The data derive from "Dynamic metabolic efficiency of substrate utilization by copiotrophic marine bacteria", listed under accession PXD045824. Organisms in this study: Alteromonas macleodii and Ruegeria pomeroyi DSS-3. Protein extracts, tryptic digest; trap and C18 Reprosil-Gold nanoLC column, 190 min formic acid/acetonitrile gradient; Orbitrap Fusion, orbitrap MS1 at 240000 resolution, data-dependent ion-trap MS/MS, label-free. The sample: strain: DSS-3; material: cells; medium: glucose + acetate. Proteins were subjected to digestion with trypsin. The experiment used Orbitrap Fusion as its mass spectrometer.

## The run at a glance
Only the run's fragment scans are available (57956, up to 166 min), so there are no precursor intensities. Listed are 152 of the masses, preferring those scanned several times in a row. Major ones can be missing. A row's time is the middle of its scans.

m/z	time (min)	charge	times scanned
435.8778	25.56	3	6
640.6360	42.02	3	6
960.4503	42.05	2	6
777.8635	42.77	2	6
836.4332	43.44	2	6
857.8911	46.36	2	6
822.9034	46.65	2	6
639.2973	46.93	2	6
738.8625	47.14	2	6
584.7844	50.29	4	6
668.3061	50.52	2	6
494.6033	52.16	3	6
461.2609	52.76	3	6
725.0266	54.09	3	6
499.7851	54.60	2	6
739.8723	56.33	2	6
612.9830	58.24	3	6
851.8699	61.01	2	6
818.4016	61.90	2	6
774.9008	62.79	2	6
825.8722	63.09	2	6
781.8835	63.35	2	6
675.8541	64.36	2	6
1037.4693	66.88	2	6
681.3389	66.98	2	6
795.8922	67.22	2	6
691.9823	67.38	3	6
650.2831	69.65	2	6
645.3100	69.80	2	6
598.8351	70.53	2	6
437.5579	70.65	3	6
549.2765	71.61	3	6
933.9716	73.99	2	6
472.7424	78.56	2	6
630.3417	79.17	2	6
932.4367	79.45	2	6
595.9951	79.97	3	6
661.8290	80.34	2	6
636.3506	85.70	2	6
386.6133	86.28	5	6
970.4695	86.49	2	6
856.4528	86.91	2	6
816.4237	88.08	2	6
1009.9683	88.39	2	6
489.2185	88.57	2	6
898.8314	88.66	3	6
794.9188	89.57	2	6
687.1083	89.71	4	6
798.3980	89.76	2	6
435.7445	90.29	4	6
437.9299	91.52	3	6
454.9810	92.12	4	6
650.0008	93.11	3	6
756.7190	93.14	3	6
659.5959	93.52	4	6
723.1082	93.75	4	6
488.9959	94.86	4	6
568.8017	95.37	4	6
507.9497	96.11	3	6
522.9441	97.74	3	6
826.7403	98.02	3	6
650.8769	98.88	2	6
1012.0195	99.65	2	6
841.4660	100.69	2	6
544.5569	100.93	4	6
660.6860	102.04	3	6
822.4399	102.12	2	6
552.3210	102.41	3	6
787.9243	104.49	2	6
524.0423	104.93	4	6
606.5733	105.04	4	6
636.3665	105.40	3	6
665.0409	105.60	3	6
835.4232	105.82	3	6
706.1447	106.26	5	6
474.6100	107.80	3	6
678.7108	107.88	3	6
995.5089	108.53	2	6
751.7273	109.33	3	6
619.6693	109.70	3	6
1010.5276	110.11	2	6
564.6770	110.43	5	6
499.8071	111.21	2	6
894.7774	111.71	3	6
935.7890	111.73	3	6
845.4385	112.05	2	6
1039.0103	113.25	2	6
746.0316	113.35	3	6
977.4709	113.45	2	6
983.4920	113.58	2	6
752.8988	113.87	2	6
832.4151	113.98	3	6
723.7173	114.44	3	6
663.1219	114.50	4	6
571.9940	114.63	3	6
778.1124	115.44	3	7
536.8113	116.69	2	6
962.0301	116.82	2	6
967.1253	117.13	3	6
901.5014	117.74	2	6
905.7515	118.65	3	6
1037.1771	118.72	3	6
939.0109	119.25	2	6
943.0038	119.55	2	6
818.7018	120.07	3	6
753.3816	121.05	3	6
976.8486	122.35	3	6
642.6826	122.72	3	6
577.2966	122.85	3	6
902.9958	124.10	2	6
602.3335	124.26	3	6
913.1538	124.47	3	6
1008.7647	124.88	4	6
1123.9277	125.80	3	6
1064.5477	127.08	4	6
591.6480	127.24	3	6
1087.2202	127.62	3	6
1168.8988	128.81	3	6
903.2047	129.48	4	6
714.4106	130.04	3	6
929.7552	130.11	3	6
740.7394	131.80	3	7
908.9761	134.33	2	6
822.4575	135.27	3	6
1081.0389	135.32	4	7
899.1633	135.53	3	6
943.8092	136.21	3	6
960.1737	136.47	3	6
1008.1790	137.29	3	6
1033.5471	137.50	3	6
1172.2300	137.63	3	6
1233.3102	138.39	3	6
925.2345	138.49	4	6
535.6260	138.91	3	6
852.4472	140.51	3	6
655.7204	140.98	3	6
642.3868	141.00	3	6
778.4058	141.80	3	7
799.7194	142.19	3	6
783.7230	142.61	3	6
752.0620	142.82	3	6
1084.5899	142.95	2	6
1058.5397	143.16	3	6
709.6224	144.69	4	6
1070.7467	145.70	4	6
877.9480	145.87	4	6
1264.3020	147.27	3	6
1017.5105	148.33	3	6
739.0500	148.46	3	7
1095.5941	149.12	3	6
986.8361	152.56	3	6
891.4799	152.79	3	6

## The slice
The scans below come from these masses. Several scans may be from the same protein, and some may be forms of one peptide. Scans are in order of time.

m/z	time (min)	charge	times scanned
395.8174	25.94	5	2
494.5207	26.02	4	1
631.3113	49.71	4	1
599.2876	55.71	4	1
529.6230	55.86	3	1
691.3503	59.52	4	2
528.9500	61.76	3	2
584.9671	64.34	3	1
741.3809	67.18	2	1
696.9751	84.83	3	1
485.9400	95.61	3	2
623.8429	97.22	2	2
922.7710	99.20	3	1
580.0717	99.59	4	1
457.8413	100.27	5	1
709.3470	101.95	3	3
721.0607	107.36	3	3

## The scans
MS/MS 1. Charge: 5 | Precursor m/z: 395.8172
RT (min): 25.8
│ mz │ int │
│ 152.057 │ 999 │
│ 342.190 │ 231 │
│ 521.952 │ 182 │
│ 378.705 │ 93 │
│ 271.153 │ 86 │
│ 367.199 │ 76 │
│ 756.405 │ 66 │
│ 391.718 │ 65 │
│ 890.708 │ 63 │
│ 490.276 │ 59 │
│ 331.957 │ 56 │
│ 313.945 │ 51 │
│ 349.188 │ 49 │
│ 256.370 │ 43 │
Labelled peaks: 756.405 [y7] | 378.705 [y7++] | 271.153 [b2 +RN] | 342.190 [b3 +A]
Likeliest peptide: RNAAPGERPAAKPGDKPSR, 60%; alternatively something else, 40%

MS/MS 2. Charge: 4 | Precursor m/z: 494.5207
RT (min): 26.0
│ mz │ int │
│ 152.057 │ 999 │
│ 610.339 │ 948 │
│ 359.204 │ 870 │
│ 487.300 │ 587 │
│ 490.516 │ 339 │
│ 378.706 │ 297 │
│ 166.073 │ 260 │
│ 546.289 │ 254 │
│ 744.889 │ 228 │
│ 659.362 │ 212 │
Labelled peaks: 359.204 [y3 +PSR] | 487.300 [y4 +K] | 378.706 [y7++ +PGD] | 546.289 [b11++] | 610.339 [b12++ +K] | 744.889 [b15++ +PGD]
Likeliest peptide: RNAAPGERPAAKPGDKPSR, 60%; alternatively something else, 40%

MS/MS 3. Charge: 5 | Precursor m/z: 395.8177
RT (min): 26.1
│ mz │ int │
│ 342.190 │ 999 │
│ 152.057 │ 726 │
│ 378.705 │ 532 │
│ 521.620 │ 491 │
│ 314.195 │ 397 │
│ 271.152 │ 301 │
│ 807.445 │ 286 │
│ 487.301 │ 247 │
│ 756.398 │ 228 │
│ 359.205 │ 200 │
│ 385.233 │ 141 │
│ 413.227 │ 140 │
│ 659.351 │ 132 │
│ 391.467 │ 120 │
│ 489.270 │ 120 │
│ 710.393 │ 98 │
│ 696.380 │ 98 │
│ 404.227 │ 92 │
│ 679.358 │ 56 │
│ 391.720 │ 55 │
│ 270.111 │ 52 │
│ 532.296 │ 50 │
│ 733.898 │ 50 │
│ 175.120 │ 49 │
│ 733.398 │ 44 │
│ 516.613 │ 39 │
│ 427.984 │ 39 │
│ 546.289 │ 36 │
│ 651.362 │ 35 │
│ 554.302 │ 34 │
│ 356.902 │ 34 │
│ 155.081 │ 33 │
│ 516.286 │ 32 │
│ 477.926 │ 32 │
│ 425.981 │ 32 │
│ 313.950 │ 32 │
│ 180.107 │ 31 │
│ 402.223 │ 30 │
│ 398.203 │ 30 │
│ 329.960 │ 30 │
Labelled peaks: 175.120 [y1 +R] | 359.205 [y3 +PS] | 180.107 [y3++] | 487.301 [y4 +K] | 659.351 [y6 +GD] | 756.398 [y7 +P] | 378.705 [y7++] | 733.398 [y14++] | 489.270 [y14+++] | 521.620 [y15+++ +P] | 271.152 [b2 +RN] | 342.190 [b3 +A] | 413.227 [b4 +A] | 546.289 [b11++] | 696.380 [y13-NH3++] | 314.195 [a3] | 385.233 [a4] | 155.081 [int(PG)] | 270.111 [int(PGD)] | 398.203 [int(KPGD)] | 733.898 [y14++ M+1]
Likeliest peptide: RNAAPGERPAAKPGDKPSR, 99%

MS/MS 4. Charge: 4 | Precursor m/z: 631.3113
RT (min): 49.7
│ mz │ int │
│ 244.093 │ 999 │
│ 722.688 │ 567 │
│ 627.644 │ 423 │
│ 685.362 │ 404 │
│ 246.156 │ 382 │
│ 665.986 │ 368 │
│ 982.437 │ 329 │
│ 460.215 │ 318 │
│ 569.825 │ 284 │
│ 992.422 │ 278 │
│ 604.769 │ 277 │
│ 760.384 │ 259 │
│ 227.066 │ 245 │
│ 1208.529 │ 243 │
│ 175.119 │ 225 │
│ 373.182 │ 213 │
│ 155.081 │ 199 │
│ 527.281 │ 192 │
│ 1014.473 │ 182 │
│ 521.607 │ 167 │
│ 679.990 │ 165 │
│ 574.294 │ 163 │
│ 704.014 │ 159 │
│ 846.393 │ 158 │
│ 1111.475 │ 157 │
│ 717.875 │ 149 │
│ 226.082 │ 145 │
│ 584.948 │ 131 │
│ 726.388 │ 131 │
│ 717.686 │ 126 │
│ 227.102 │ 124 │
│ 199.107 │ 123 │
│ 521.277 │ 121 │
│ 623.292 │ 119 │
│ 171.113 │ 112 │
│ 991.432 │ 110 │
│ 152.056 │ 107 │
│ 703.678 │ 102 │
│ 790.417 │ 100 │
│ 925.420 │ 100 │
Labelled peaks: 569.825 [y9++] | 726.388 [y12++ +PTD] | 790.417 [y13++ +Q] | 627.644 [y16+++ +GED] | 665.986 [y17+++ +D] | 703.678 [y18+++ +L] | 722.688 [y19+++ +G] | 760.384 [y20+++ +L] | 244.093 [b2 +DQ] | 527.281 [b5 +LGL] | 717.875 [y12-NH3++] | 226.082 [b2-H2O] | 227.066 [b2-NH3] | 171.113 [int(LG)] | 199.107 [int(PT)] | 227.102 [int(PE)] | 704.014 [y18+++ M+1]
Likeliest peptide: DQLGLDGEDQPTDERPARPERK, 90%
Probably mixed in: RTDSPKPEGGYETNWR (3+), giving 175.119 [y1] | 373.182 [b3] | 460.215 [b4] | 685.362 [b6] | 925.420 [y7] | 982.437 [y8] | 1111.475 [y9] | 1208.529 [y10]

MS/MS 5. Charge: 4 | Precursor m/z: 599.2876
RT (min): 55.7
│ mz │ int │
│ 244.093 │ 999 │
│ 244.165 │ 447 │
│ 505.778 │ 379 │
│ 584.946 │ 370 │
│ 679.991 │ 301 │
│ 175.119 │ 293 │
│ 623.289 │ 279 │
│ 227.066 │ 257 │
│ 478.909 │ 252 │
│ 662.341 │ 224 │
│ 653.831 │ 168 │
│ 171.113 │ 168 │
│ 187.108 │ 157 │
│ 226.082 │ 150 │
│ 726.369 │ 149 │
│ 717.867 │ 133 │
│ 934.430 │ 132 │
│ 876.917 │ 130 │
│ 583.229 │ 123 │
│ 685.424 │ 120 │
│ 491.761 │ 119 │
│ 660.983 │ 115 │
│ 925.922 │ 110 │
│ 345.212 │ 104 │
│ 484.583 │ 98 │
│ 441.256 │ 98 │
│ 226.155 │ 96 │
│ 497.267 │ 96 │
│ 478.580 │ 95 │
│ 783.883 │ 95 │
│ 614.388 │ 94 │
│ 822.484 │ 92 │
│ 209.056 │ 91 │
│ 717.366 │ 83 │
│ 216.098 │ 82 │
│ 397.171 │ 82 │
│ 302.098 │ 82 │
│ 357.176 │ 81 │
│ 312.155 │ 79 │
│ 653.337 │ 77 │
Relative to scan 4, the neutral mass is about 128.09 Da lighter. The peaks in common include scan 4's b2. Shifted by that mass, divided by the ion's charge: that scan's y9++ to 505.778 (y8++ here), y12++ to 662.341 (y11++ here), y13++ to 726.369 (y12++ here), y16+++ to 584.946 (y15+++ here), y17+++ to 623.289 (y16+++ here).
Labelled peaks: 175.119 [y1 +R] | 441.256 [y7++] | 505.778 [y8++ +E] | 662.341 [y11++ +PTD] | 726.369 [y12++ +Q] | 484.583 [y12+++] | 783.883 [y13++ +D] | 876.917 [y15++ +GE] | 584.946 [y15+++] | 934.430 [y16++ +D] | 623.289 [y16+++] | 660.983 [y17+++ +L] | 679.991 [y18+++ +G] | 244.093 [b2 +DQ] | 357.176 [b3 +L] | 497.267 [y8-NH3++] | 653.337 [y11-H2O++] | 653.831 [y11-NH3++] | 717.366 [y12-H2O++] | 925.922 [y16-NH3++] | 226.082 [b2-H2O] | 227.066 [b2-NH3] | 397.171 [b4-NH3] | 216.098 [a2] | 171.113 [int(LG)] | 302.098 [int(DGE)] | 717.867 [y12-H2O++ M+1]
Likeliest peptide: DQLGLDGEDQPTDERPARPER, 99%
Probably mixed in: DVC[+57.0215]HALGVTPK (2+), giving 244.165 [y2] | 345.212 [y3] | 583.229 [b5] | 614.388 [y6] | 685.424 [y7] | 822.484 [y8]

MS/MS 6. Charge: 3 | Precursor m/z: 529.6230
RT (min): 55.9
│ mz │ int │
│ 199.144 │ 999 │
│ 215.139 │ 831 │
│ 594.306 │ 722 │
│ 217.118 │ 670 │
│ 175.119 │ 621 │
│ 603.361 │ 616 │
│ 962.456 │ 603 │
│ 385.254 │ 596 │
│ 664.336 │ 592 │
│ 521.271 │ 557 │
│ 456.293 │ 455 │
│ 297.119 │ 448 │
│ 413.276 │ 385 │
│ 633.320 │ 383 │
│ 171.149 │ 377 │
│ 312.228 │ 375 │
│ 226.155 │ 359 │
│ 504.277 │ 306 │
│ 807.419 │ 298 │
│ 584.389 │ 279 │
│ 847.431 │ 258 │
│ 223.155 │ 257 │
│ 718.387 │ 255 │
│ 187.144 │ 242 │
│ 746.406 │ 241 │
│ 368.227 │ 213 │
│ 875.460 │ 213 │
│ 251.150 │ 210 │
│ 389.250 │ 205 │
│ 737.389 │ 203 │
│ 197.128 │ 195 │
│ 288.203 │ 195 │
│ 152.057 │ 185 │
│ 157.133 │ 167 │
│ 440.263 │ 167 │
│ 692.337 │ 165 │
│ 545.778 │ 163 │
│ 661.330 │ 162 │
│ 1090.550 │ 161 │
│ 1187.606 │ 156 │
Labelled peaks: 175.119 [y1 +R] | 288.203 [y2 +L] | 385.254 [y3 +P] | 456.293 [y4 +A] | 603.361 [y5 +F] | 718.387 [y6 +D] | 847.431 [y7 +E] | 962.456 [y8 +D] | 1090.550 [y9 +K] | 545.778 [y9++] | 1187.606 [y10 +P] | 594.306 [y10++] | 737.389 [y13++ +KGT] | 368.227 [y3-NH3] | 664.336 [y12-H2O++] | 226.155 [int(PK)]
Likeliest peptide: IKGTPKDEDFAPLR, 99%

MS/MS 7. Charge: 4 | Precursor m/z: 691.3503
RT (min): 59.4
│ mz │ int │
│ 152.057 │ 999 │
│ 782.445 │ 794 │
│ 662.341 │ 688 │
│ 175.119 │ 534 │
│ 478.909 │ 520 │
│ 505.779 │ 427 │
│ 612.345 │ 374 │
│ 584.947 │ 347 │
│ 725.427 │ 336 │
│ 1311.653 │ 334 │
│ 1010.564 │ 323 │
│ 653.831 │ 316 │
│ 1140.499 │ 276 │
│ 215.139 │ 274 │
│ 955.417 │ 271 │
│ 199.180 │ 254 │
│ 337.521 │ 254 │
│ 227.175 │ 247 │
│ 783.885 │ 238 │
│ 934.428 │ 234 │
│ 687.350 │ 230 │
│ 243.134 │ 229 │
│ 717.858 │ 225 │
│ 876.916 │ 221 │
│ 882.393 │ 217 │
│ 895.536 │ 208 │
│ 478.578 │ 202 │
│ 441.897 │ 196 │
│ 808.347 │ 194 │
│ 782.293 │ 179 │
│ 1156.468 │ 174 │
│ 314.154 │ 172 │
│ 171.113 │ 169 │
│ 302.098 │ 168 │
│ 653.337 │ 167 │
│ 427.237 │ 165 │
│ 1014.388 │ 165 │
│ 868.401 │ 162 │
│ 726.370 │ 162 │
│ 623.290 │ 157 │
Relative to scan 5, the neutral mass is about 368.25 Da heavier. The peaks in common include scan 5's y1, y11++, y12++, y13++, y15+++, y16++ and y16+++. Moved by the same mass: scan 5's b2 to 612.345 (b5 here), b3 to 725.427 (b6 here).
Labelled peaks: 175.119 [y1 +R] | 337.521 [y8+++] | 662.341 [y11++ +PTD] | 441.897 [y11+++] | 726.370 [y12++ +Q] | 783.885 [y13++ +D] | 584.947 [y15+++ +GE] | 934.428 [y16++ +D] | 623.290 [y16+++] | 612.345 [b5] | 725.427 [b6 +L] | 782.445 [b7 +G] | 895.536 [b8 +L] | 1010.564 [b9 +D] | 505.779 [b9++] | 1311.653 [b12 +GED] | 876.916 [b16++] | 653.337 [y11-H2O++] | 653.831 [y11-NH3++] | 717.858 [y12-NH3++] | 868.401 [b16-NH3++] | 171.113 [int(LG)] | 302.098 [int(DGE)]
Likeliest peptide: VLRDQLGLDGEDQPTDERPARPER, 90%

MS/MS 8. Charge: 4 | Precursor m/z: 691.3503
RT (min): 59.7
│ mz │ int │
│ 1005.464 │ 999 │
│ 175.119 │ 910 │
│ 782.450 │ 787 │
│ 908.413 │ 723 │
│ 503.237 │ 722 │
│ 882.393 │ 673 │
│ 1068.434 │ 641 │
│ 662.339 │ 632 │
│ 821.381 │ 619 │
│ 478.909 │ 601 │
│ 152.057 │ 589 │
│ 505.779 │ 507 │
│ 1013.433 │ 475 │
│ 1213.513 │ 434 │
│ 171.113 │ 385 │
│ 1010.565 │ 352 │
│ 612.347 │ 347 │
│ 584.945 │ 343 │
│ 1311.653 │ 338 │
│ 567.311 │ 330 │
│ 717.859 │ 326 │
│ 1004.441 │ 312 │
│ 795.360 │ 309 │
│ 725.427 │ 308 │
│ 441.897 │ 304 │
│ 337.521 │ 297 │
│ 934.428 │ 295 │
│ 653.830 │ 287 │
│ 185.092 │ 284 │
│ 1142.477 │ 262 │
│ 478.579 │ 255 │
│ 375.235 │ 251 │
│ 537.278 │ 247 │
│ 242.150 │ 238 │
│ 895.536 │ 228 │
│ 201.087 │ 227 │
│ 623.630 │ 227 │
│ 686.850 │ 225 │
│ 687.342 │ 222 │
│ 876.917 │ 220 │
The same precursor as scan 7 and at about the same time. Recurring here: that scan's b12, b16++, y1, y8+++, y11++, y11+++, y15+++ and y16++.
Labelled peaks: 175.119 [y1 +R] | 337.521 [y8+++] | 662.339 [y11++ +PTD] | 441.897 [y11+++] | 584.945 [y15+++] | 934.428 [y16++ +D] | 612.347 [b5] | 725.427 [b6 +L] | 782.450 [b7 +G] | 895.536 [b8 +L] | 1010.565 [b9 +D] | 505.779 [b9++] | 1311.653 [b12 +GED] | 876.917 [b16++] | 653.830 [y11-NH3++] | 717.859 [y12-NH3++] | 686.850 [parent-H2O++++] | 171.113 [int(LG)] | 242.150 [int(QL)]
Likeliest peptide: VLRDQLGLDGEDQPTDERPARPER, 90%

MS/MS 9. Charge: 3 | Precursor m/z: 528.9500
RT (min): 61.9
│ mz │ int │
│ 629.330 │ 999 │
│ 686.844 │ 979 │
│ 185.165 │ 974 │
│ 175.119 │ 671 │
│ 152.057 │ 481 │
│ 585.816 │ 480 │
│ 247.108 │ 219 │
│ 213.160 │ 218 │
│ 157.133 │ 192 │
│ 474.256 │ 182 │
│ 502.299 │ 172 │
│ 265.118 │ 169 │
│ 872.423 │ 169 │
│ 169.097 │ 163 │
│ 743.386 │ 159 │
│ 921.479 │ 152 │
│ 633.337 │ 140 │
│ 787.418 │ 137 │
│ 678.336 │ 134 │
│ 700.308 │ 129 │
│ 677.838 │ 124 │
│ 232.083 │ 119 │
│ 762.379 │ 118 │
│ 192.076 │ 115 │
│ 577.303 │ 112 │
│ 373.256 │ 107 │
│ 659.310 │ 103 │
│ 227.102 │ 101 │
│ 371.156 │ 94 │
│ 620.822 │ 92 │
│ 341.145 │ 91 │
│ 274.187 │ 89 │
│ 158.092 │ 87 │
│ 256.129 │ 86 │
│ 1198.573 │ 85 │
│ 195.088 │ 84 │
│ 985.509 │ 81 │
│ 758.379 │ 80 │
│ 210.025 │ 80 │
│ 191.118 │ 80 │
Labelled peaks: 175.119 [y1 +R] | 585.816 [y10++] | 629.330 [y11++ +S] | 686.844 [y12++ +D] | 743.386 [y13++ +I] | 213.160 [b2 +VI] | 158.092 [y1-NH3] | 659.310 [y5-NH3] | 758.379 [y6-NH3] | 872.423 [y7-NH3] | 985.509 [y8-NH3] | 577.303 [y10-NH3++] | 620.822 [y11-NH3++] | 677.838 [y12-H2O++] | 678.336 [y12-NH3++] | 185.165 [a2] | 169.097 [int(PA)] | 256.129 [int(SPA)] | 371.156 [int(DSPA)]
Likeliest peptide: VIDSPALNVTERDR, 90%

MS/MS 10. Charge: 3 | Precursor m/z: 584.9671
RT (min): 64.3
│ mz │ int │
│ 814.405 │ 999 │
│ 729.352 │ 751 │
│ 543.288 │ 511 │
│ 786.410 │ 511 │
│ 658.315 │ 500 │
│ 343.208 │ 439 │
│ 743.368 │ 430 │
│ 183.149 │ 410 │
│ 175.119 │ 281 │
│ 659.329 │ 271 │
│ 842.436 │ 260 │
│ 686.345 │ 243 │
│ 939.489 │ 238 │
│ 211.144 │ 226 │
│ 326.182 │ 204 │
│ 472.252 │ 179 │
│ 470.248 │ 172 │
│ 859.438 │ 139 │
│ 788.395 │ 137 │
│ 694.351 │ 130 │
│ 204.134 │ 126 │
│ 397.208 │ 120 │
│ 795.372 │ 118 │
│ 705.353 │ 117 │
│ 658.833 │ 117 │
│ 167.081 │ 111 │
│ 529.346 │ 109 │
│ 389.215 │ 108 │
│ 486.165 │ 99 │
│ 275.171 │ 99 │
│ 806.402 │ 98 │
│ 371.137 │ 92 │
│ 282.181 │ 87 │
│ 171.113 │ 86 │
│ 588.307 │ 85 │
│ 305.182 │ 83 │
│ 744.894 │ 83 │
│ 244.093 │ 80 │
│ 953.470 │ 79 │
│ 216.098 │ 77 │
Labelled peaks: 175.119 [y1 +R] | 343.208 [y3 +PA] | 543.288 [y5 +AE] | 658.315 [y6 +D] | 729.352 [y7 +A] | 842.436 [y8 +L] | 939.489 [y9 +P] | 470.248 [y9++] | 472.252 [b4] | 686.345 [b6 +VD] | 743.368 [b7 +G] | 814.405 [b8 +A] | 326.182 [y3-NH3] | 786.410 [a8] | 183.149 [int(PL-CO)] | 211.144 [int(PL)] | 244.093 [int(DGA)] | 282.181 [int(APL)] | 397.208 [int(PLAD)]
Likeliest peptide: DRVTVDGAPLADAEPAR, 99%

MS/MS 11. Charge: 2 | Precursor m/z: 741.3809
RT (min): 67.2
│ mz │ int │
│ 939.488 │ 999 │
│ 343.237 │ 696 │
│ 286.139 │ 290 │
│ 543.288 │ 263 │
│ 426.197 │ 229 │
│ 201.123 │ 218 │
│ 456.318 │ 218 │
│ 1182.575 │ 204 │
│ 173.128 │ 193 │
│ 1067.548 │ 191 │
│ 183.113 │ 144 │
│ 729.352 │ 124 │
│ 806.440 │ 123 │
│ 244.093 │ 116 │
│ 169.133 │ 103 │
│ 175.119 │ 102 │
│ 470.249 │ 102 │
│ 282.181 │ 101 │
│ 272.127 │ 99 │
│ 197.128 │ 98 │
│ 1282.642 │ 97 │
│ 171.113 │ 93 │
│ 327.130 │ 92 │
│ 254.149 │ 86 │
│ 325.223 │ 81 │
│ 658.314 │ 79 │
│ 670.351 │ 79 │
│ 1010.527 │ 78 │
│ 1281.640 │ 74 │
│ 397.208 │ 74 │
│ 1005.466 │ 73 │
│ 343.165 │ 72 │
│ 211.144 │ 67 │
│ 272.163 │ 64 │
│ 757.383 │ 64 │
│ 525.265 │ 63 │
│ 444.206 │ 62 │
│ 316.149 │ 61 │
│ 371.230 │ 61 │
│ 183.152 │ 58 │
Against scan 10, the neutral mass is about 271.13 Da lighter. Recurring here: that scan's y1, y6, y7 and y9++. Shifted by that mass: scan 10's b4 to 201.123 (b2 here).
Labelled peaks: 175.119 [y1 +R] | 658.314 [y6] | 729.352 [y7 +A] | 470.249 [y9++ +PL] | 1067.548 [y11 +GA] | 1182.575 [y12 +D] | 1281.640 [y13 +V] | 201.123 [b2 +VT] | 939.488 [b10] | 183.113 [b2-H2O] | 282.181 [b3-H2O] | 397.208 [b4-H2O] | 525.265 [b6-H2O] | 806.440 [b9-H2O] | 173.128 [a2] | 211.144 [int(PL)] | 244.093 [int(DGA)] | 316.149 [int(TVD)] | 1282.642 [y13 M+1]
Likeliest peptide: VTVDGAPLADAEPAR, 99%

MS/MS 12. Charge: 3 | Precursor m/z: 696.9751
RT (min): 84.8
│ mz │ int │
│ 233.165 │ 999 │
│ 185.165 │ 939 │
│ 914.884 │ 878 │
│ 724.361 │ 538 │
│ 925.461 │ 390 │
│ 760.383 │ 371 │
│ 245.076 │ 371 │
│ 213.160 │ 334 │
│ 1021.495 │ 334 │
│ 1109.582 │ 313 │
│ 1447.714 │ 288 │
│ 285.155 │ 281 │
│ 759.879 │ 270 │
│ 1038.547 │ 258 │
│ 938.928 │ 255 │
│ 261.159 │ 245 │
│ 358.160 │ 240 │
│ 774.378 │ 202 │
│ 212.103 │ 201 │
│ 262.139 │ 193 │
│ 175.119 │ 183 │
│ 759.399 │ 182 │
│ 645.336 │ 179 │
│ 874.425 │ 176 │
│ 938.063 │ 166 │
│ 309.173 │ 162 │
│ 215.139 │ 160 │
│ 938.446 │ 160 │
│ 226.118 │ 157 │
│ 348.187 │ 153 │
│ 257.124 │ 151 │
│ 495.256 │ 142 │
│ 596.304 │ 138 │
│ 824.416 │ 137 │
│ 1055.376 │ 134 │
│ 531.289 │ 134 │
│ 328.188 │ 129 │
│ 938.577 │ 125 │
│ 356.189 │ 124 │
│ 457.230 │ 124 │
Labelled peaks: none
Likeliest peptide: none found
Some peaks fit a peptide that may have been co-isolated: LVDEIAPNSKFDEVVQER (3+), giving 175.119 [y1] | 213.160 [b2] | 328.188 [b3] | 457.230 [b4] | 531.289 [y4] | 759.399 [y6] | 874.425 [y7] | 1021.495 [y8] | 1447.714 [y12]

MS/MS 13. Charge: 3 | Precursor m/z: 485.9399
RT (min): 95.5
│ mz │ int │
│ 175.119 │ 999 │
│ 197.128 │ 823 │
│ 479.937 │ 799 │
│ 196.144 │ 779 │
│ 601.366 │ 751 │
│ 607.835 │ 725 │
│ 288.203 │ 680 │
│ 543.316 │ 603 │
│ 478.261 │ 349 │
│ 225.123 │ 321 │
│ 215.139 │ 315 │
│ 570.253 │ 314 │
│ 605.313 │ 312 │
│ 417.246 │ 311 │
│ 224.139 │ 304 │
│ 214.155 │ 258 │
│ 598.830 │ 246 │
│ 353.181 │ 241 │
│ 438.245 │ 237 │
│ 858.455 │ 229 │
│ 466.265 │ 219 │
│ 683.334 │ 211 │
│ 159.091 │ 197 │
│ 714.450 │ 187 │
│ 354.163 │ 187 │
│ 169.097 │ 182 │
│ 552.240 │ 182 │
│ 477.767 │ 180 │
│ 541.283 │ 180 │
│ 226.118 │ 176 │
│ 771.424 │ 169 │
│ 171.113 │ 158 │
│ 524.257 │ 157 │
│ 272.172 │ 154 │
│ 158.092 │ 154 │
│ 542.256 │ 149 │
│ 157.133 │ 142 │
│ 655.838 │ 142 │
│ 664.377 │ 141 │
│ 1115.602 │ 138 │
Labelled peaks: 175.119 [y1 +R] | 438.245 [y7++] | 543.316 [y9++ +LP] | 607.835 [y10++ +E] | 664.377 [y11++ +L] | 158.092 [y1-NH3] | 771.424 [y6-NH3] | 858.455 [y7-NH3] | 477.767 [y8-H2O++] | 478.261 [y8-NH3++] | 598.830 [y10-H2O++] | 224.139 [b2-H2O] | 225.123 [b2-NH3] | 353.181 [b3-H2O] | 354.163 [b3-NH3] | 466.265 [b4-H2O] | 214.155 [a2] | 479.937 [parent-H2O+++] | 159.091 [immonium W]
Likeliest peptide: QLELPSTGWLRR, 90%
Probably mixed in: AVPAGSEGALIAELR (3+), giving 171.113 [b2] | 288.203 [y2] | 417.246 [y3] | 601.366 [y5] | 714.450 [y6] | 1115.602 [y11]

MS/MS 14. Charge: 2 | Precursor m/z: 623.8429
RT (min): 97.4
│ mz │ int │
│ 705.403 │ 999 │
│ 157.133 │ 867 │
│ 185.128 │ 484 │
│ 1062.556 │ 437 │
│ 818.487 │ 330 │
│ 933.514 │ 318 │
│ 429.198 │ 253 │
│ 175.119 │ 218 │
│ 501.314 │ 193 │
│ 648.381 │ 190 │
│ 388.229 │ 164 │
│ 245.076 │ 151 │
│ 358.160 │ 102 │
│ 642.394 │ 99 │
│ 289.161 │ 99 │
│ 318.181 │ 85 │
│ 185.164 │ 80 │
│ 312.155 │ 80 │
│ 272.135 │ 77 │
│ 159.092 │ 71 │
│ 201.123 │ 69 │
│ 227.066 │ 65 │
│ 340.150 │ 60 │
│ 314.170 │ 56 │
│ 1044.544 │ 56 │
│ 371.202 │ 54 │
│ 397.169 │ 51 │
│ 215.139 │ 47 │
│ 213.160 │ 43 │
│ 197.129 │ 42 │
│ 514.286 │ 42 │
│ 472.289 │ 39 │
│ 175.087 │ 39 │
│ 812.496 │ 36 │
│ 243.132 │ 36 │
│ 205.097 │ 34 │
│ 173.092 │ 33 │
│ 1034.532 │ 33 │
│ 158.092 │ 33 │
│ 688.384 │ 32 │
Labelled peaks: 175.119 [y1 +R] | 289.161 [y2 +N] | 388.229 [y3 +V] | 501.314 [y4 +I] | 648.381 [y5 +F] | 705.403 [y6 +G] | 818.487 [y7 +I] | 933.514 [y8 +D] | 1062.556 [y9 +E] | 185.128 [b2 +AI] | 314.170 [b3 +E] | 429.198 [b4 +D] | 158.092 [y1-NH3] | 272.135 [y2-NH3] | 371.202 [y3-NH3] | 1044.544 [y9-H2O] | 157.133 [a2] | 185.164 [int(IV-CO)] | 205.097 [int(GF)] | 213.160 [int(IV)] | 215.139 [int(IE-CO)] | 227.066 [int(ED-H2O)] | 243.132 [int(IE)] | 245.076 [int(ED)] | 318.181 [int(IGF)] | 340.150 [int(IED-H2O)] | 358.160 [int(IED)]
Likeliest peptide: AIEDIGFIVNR, 99%

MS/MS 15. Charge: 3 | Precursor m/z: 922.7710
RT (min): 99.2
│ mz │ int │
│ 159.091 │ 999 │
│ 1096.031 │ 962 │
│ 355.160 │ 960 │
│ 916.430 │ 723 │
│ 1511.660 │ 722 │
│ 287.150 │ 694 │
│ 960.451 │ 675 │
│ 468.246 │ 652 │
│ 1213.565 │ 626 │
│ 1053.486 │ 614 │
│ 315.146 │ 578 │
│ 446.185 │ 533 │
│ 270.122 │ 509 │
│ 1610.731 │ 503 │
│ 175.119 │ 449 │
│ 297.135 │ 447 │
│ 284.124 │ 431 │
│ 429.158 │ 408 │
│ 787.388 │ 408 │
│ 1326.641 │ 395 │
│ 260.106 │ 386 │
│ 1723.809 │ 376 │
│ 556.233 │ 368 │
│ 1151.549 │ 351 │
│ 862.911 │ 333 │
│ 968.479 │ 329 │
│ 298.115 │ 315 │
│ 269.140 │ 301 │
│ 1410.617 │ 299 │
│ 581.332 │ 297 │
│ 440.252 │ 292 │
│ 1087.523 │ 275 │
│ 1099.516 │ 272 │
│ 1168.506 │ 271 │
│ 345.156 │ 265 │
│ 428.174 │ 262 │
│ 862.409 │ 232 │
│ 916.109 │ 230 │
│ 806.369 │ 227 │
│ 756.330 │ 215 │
Labelled peaks: none
Likeliest peptide: no reliable match
Some peaks fit a peptide that may have been co-isolated: QWMQPGEAIIVTNQDHEANSGPWR (3+), giving 175.119 [y1] | 315.146 [b2] | 446.185 [b3] | 787.388 [y7] | 916.430 [y8] | 1053.486 [y9] | 1168.506 [y10] | 1410.617 [y12] | 1511.660 [y13] | 1610.731 [y14] | 1723.809 [y15]

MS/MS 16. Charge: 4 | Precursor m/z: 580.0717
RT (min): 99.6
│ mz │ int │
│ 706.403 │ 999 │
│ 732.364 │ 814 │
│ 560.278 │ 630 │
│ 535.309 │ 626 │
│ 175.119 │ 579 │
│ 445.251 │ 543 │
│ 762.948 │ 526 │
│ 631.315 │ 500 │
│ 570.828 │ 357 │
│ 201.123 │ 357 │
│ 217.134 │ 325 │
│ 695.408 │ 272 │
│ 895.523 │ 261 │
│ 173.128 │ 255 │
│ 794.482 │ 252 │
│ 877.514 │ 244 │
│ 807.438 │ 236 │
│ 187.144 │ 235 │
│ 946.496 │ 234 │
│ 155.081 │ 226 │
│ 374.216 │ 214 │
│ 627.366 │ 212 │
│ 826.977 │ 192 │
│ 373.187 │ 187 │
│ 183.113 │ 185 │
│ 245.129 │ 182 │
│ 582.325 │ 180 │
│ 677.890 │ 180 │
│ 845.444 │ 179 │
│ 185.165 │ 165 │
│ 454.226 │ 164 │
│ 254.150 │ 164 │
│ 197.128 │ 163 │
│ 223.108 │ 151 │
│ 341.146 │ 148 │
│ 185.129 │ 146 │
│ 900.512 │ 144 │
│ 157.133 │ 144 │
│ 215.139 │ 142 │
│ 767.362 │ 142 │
Labelled peaks: 175.119 [y1 +R] | 535.309 [y9++] | 570.828 [y10++ +A] | 627.366 [y11++ +L] | 677.890 [y12++ +T] | 706.403 [y13++ +G] | 762.948 [y14++ +L] | 826.977 [y15++ +Q] | 900.512 [y16++ +F] | 201.123 [b2 +IS] | 183.113 [b2-H2O] | 173.128 [a2] | 373.187 [int(PFQ)]
Likeliest peptide: ISYGPFQLGTLAPGKVEEVRR, 99%
Probably mixed in: KLPDGALVTLTADAAAGR (3+), giving 374.216 [y4] | 445.251 [y5] | 560.278 [y6] | 582.325 [b6] | 631.315 [y7] | 695.408 [b7] | 732.364 [y8] | 794.482 [b8] | 845.444 [y9] | 895.523 [b9] | 946.496 [y10]

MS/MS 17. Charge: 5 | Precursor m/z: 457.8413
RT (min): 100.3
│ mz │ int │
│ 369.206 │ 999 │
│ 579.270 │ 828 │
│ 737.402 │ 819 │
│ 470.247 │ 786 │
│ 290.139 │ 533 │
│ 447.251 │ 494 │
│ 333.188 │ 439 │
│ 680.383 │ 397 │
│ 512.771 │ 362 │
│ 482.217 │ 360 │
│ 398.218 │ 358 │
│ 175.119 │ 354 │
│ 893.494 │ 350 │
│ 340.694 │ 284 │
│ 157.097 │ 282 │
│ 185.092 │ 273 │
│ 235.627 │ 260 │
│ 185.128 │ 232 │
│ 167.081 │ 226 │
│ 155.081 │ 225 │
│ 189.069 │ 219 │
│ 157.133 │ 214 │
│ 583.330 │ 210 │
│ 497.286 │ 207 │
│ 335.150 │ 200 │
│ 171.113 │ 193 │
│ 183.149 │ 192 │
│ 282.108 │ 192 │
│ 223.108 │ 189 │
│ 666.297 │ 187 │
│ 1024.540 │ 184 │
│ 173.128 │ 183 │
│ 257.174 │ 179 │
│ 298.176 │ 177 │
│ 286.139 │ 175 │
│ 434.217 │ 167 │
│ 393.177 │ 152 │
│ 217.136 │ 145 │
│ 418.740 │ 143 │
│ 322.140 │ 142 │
Labelled peaks: none
Likeliest peptide: unassigned
Some peaks fit a peptide that may have been co-isolated: IASYATAGLDPSIMGVGPIHASR (5+), giving 175.119 [y1] | 185.128 [b2] | 333.188 [y3] | 470.247 [y4] | 583.330 [y5] | 680.383 [y6] | 737.402 [y7] | 893.494 [y9] | 1024.540 [y10]

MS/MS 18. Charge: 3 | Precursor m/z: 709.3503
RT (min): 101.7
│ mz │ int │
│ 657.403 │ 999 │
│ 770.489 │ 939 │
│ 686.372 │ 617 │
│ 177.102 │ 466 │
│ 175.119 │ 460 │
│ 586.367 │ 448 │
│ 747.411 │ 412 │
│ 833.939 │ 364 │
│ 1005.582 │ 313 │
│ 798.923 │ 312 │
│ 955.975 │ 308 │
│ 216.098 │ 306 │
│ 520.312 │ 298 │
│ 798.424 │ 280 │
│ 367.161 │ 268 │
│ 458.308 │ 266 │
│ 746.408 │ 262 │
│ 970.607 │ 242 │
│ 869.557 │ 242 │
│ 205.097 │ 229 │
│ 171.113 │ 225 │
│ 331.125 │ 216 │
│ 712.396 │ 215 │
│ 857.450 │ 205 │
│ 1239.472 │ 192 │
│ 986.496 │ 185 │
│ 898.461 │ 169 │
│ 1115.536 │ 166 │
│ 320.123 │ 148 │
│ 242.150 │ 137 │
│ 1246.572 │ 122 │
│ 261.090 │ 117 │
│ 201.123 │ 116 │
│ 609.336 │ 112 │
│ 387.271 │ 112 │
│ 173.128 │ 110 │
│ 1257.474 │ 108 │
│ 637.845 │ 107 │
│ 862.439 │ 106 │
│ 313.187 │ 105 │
Labelled peaks: none
Likeliest peptide: no peptide assigned

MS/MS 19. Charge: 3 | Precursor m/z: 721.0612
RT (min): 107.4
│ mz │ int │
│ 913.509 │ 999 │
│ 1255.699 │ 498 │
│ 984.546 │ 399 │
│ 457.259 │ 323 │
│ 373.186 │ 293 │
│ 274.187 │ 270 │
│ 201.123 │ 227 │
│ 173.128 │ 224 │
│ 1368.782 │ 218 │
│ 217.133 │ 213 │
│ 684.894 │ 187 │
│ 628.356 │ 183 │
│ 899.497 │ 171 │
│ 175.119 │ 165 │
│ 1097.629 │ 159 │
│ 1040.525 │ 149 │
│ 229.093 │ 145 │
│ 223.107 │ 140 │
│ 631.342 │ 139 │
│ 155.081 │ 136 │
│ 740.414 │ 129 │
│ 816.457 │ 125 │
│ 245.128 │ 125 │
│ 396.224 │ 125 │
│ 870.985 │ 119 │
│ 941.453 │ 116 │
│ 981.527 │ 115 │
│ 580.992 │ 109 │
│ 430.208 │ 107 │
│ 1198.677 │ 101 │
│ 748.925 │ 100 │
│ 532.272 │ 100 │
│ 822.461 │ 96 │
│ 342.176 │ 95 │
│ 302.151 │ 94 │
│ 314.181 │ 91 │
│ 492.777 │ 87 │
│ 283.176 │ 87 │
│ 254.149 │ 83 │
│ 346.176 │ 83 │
Relative to scan 16, this peptide measures about 156.10 Da lighter. Recurring here: scan 16's b2 and y1. Shifted by that mass, divided by the ion's charge: scan 16's y9++ to 457.259 (y8++ here), y10++ to 492.777 (y9++ here), y13++ to 628.356 (y12++ here), y14++ to 684.894 (y13++ here), y15++ to 748.925 (y14++ here).
Labelled peaks: 175.119 [y1 +R] | 274.187 [y2 +V] | 532.272 [y4 +EE] | 631.342 [y5 +V] | 816.457 [y7 +GK] | 913.509 [y8 +P] | 457.259 [y8++] | 984.546 [y9 +A] | 492.777 [y9++] | 1097.629 [y10 +L] | 1198.677 [y11 +T] | 1255.699 [y12 +G] | 628.356 [y12++] | 1368.782 [y13 +L] | 684.894 [y13++] | 748.925 [y14++ +Q] | 822.461 [y15++ +F] | 870.985 [y16++ +P] | 899.497 [y17++ +G] | 201.123 [b2 +IS] | 740.414 [y14-NH3++] | 346.176 [b3-H2O] | 173.128 [a2] | 155.081 [int(GP)] | 217.133 [int(PF-CO)] | 245.128 [int(PF)] | 283.176 [int(PGK)] | 302.151 [int(GPF)] | 373.186 [int(PFQ)] | 430.208 [int(GPFQ)]
Likeliest peptide: ISYGPFQLGTLAPGKVEEVR, 99%

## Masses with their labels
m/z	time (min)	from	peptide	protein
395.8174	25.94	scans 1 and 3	RNAAPGERPAAKPGDKPSR	Pseudouridine synthase (Q5LP66)
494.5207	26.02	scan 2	RNAAPGERPAAKPGDKPSR (uncertain)	Pseudouridine synthase (Q5LP66), if the peptide is right
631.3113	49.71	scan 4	DQLGLDGEDQPTDERPARPERK	Pseudouridine synthase (Q5LP66)
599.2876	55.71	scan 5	DQLGLDGEDQPTDERPARPER	Pseudouridine synthase (Q5LP66)
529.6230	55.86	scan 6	IKGTPKDEDFAPLR	Pseudouridine synthase (Q5LP66)
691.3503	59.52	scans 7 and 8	VLRDQLGLDGEDQPTDERPARPER	Pseudouridine synthase (Q5LP66)
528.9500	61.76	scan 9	VIDSPALNVTERDR	Pseudouridine synthase (Q5LP66)
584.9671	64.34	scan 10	DRVTVDGAPLADAEPAR	Pseudouridine synthase (Q5LP66)
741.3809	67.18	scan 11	VTVDGAPLADAEPAR	Pseudouridine synthase (Q5LP66)
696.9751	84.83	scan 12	unknown	-
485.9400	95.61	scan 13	QLELPSTGWLRR	Pseudouridine synthase (Q5LP66)
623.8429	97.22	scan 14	AIEDIGFIVNR	Pseudouridine synthase (Q5LP66)
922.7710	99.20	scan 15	unknown	-
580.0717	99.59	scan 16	ISYGPFQLGTLAPGKVEEVRR	Pseudouridine synthase (Q5LP66)
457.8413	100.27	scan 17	unknown	-
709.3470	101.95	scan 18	unknown	-
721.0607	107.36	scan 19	ISYGPFQLGTLAPGKVEEVR	Pseudouridine synthase (Q5LP66)

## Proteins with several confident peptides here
- Scans 3, 4, 5, 6, 7, 8, 9, 10, 11, 13, 14, 16 and 19: 12 peptides of Pseudouridine synthase (SPO2984, Q5LP66). These scans cover residues 41-69, 128-139, 144-157, 199-209, 213-233, 235-259 and 360-378 of its 387 residues. Scans 1 and 2 may belong here too.